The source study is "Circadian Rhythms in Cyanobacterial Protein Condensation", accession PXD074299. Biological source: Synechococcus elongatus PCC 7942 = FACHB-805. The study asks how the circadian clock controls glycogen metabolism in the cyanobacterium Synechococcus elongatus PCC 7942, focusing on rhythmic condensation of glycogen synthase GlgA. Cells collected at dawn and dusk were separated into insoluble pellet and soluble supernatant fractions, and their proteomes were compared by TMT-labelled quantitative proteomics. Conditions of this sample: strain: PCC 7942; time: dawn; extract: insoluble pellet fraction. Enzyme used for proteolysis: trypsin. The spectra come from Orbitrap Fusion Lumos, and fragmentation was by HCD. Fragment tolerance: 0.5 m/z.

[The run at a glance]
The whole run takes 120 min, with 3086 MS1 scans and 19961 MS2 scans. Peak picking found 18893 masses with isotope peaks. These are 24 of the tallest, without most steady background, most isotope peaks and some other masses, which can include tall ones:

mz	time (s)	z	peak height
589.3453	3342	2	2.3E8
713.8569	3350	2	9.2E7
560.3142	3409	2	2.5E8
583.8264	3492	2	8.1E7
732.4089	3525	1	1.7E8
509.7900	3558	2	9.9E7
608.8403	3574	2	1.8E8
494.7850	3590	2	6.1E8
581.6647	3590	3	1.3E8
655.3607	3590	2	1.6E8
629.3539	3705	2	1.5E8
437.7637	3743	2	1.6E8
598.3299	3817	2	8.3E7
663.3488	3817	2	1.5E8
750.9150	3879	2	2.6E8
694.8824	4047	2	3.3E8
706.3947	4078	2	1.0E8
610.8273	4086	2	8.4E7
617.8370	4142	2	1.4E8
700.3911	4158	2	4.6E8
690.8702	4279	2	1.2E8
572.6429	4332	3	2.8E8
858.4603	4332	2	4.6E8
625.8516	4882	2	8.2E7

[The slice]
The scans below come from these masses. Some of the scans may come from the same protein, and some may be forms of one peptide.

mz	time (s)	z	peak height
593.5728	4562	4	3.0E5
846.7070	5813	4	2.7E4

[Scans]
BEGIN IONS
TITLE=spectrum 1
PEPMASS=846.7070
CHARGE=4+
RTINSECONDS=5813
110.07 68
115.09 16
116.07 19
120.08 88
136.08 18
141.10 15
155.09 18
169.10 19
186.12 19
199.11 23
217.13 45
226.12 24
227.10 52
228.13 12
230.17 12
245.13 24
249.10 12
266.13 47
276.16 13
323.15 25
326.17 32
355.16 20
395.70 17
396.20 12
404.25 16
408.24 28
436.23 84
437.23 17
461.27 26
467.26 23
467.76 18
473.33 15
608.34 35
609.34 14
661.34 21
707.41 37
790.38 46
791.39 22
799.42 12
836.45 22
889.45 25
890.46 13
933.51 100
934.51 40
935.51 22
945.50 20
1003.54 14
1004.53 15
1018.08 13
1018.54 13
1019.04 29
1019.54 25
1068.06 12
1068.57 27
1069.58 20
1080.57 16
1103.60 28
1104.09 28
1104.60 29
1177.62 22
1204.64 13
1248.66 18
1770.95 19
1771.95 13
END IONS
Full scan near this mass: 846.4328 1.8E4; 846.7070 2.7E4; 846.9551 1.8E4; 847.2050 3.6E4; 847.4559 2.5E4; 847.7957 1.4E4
Marked peaks:
  245.13 y2++ +LK[TMT6plex]
  323.15 y3++ +R
  790.38 b5+
  395.70 b5++
  889.45 b6+ +V
  1004.53 b7+ +D
  1204.64 b9+ +SL
  945.50 b16++
  1019.04 b17++ +F
  1080.57 y17-H2O++
  404.25 a2+
  661.34 a4+
  120.08 F immonium
  791.39 b5+ M+1
ID: [TMT6plex]-SDRTTVDSLLVGEATDFNLC[Carbamidomethyl]ELARLK[TMT6plex] as its M+2 isotope - 0.35
Protein: DUF3288 domain-containing protein (Synpcc7942_2320, Q31KR9), if the peptide is right

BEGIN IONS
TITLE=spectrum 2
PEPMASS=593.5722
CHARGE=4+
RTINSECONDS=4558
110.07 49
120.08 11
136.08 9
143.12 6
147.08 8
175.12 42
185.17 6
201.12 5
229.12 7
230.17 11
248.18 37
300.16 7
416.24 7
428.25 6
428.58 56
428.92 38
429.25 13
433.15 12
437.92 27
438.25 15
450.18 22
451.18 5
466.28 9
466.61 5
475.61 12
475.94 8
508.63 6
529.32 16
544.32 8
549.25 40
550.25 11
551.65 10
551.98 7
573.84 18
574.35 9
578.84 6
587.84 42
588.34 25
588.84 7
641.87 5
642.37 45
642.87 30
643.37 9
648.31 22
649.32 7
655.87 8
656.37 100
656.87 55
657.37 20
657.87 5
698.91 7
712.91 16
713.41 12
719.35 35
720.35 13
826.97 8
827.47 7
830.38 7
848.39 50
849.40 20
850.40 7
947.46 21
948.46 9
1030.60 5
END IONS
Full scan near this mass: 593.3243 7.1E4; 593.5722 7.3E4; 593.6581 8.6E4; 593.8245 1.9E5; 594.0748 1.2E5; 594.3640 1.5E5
Marked peaks: no ion series assigned
ID: no reliable match

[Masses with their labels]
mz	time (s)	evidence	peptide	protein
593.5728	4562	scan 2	no label	-
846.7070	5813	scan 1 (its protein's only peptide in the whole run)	[TMT6plex]-SDRTTVDSLLVGEATDFNLC[Carbamidomethyl]ELARLK[TMT6plex] as its M+2 isotope (only a guess)	DUF3288 domain-containing protein (Q31KR9), if the peptide is right (rests on one peptide)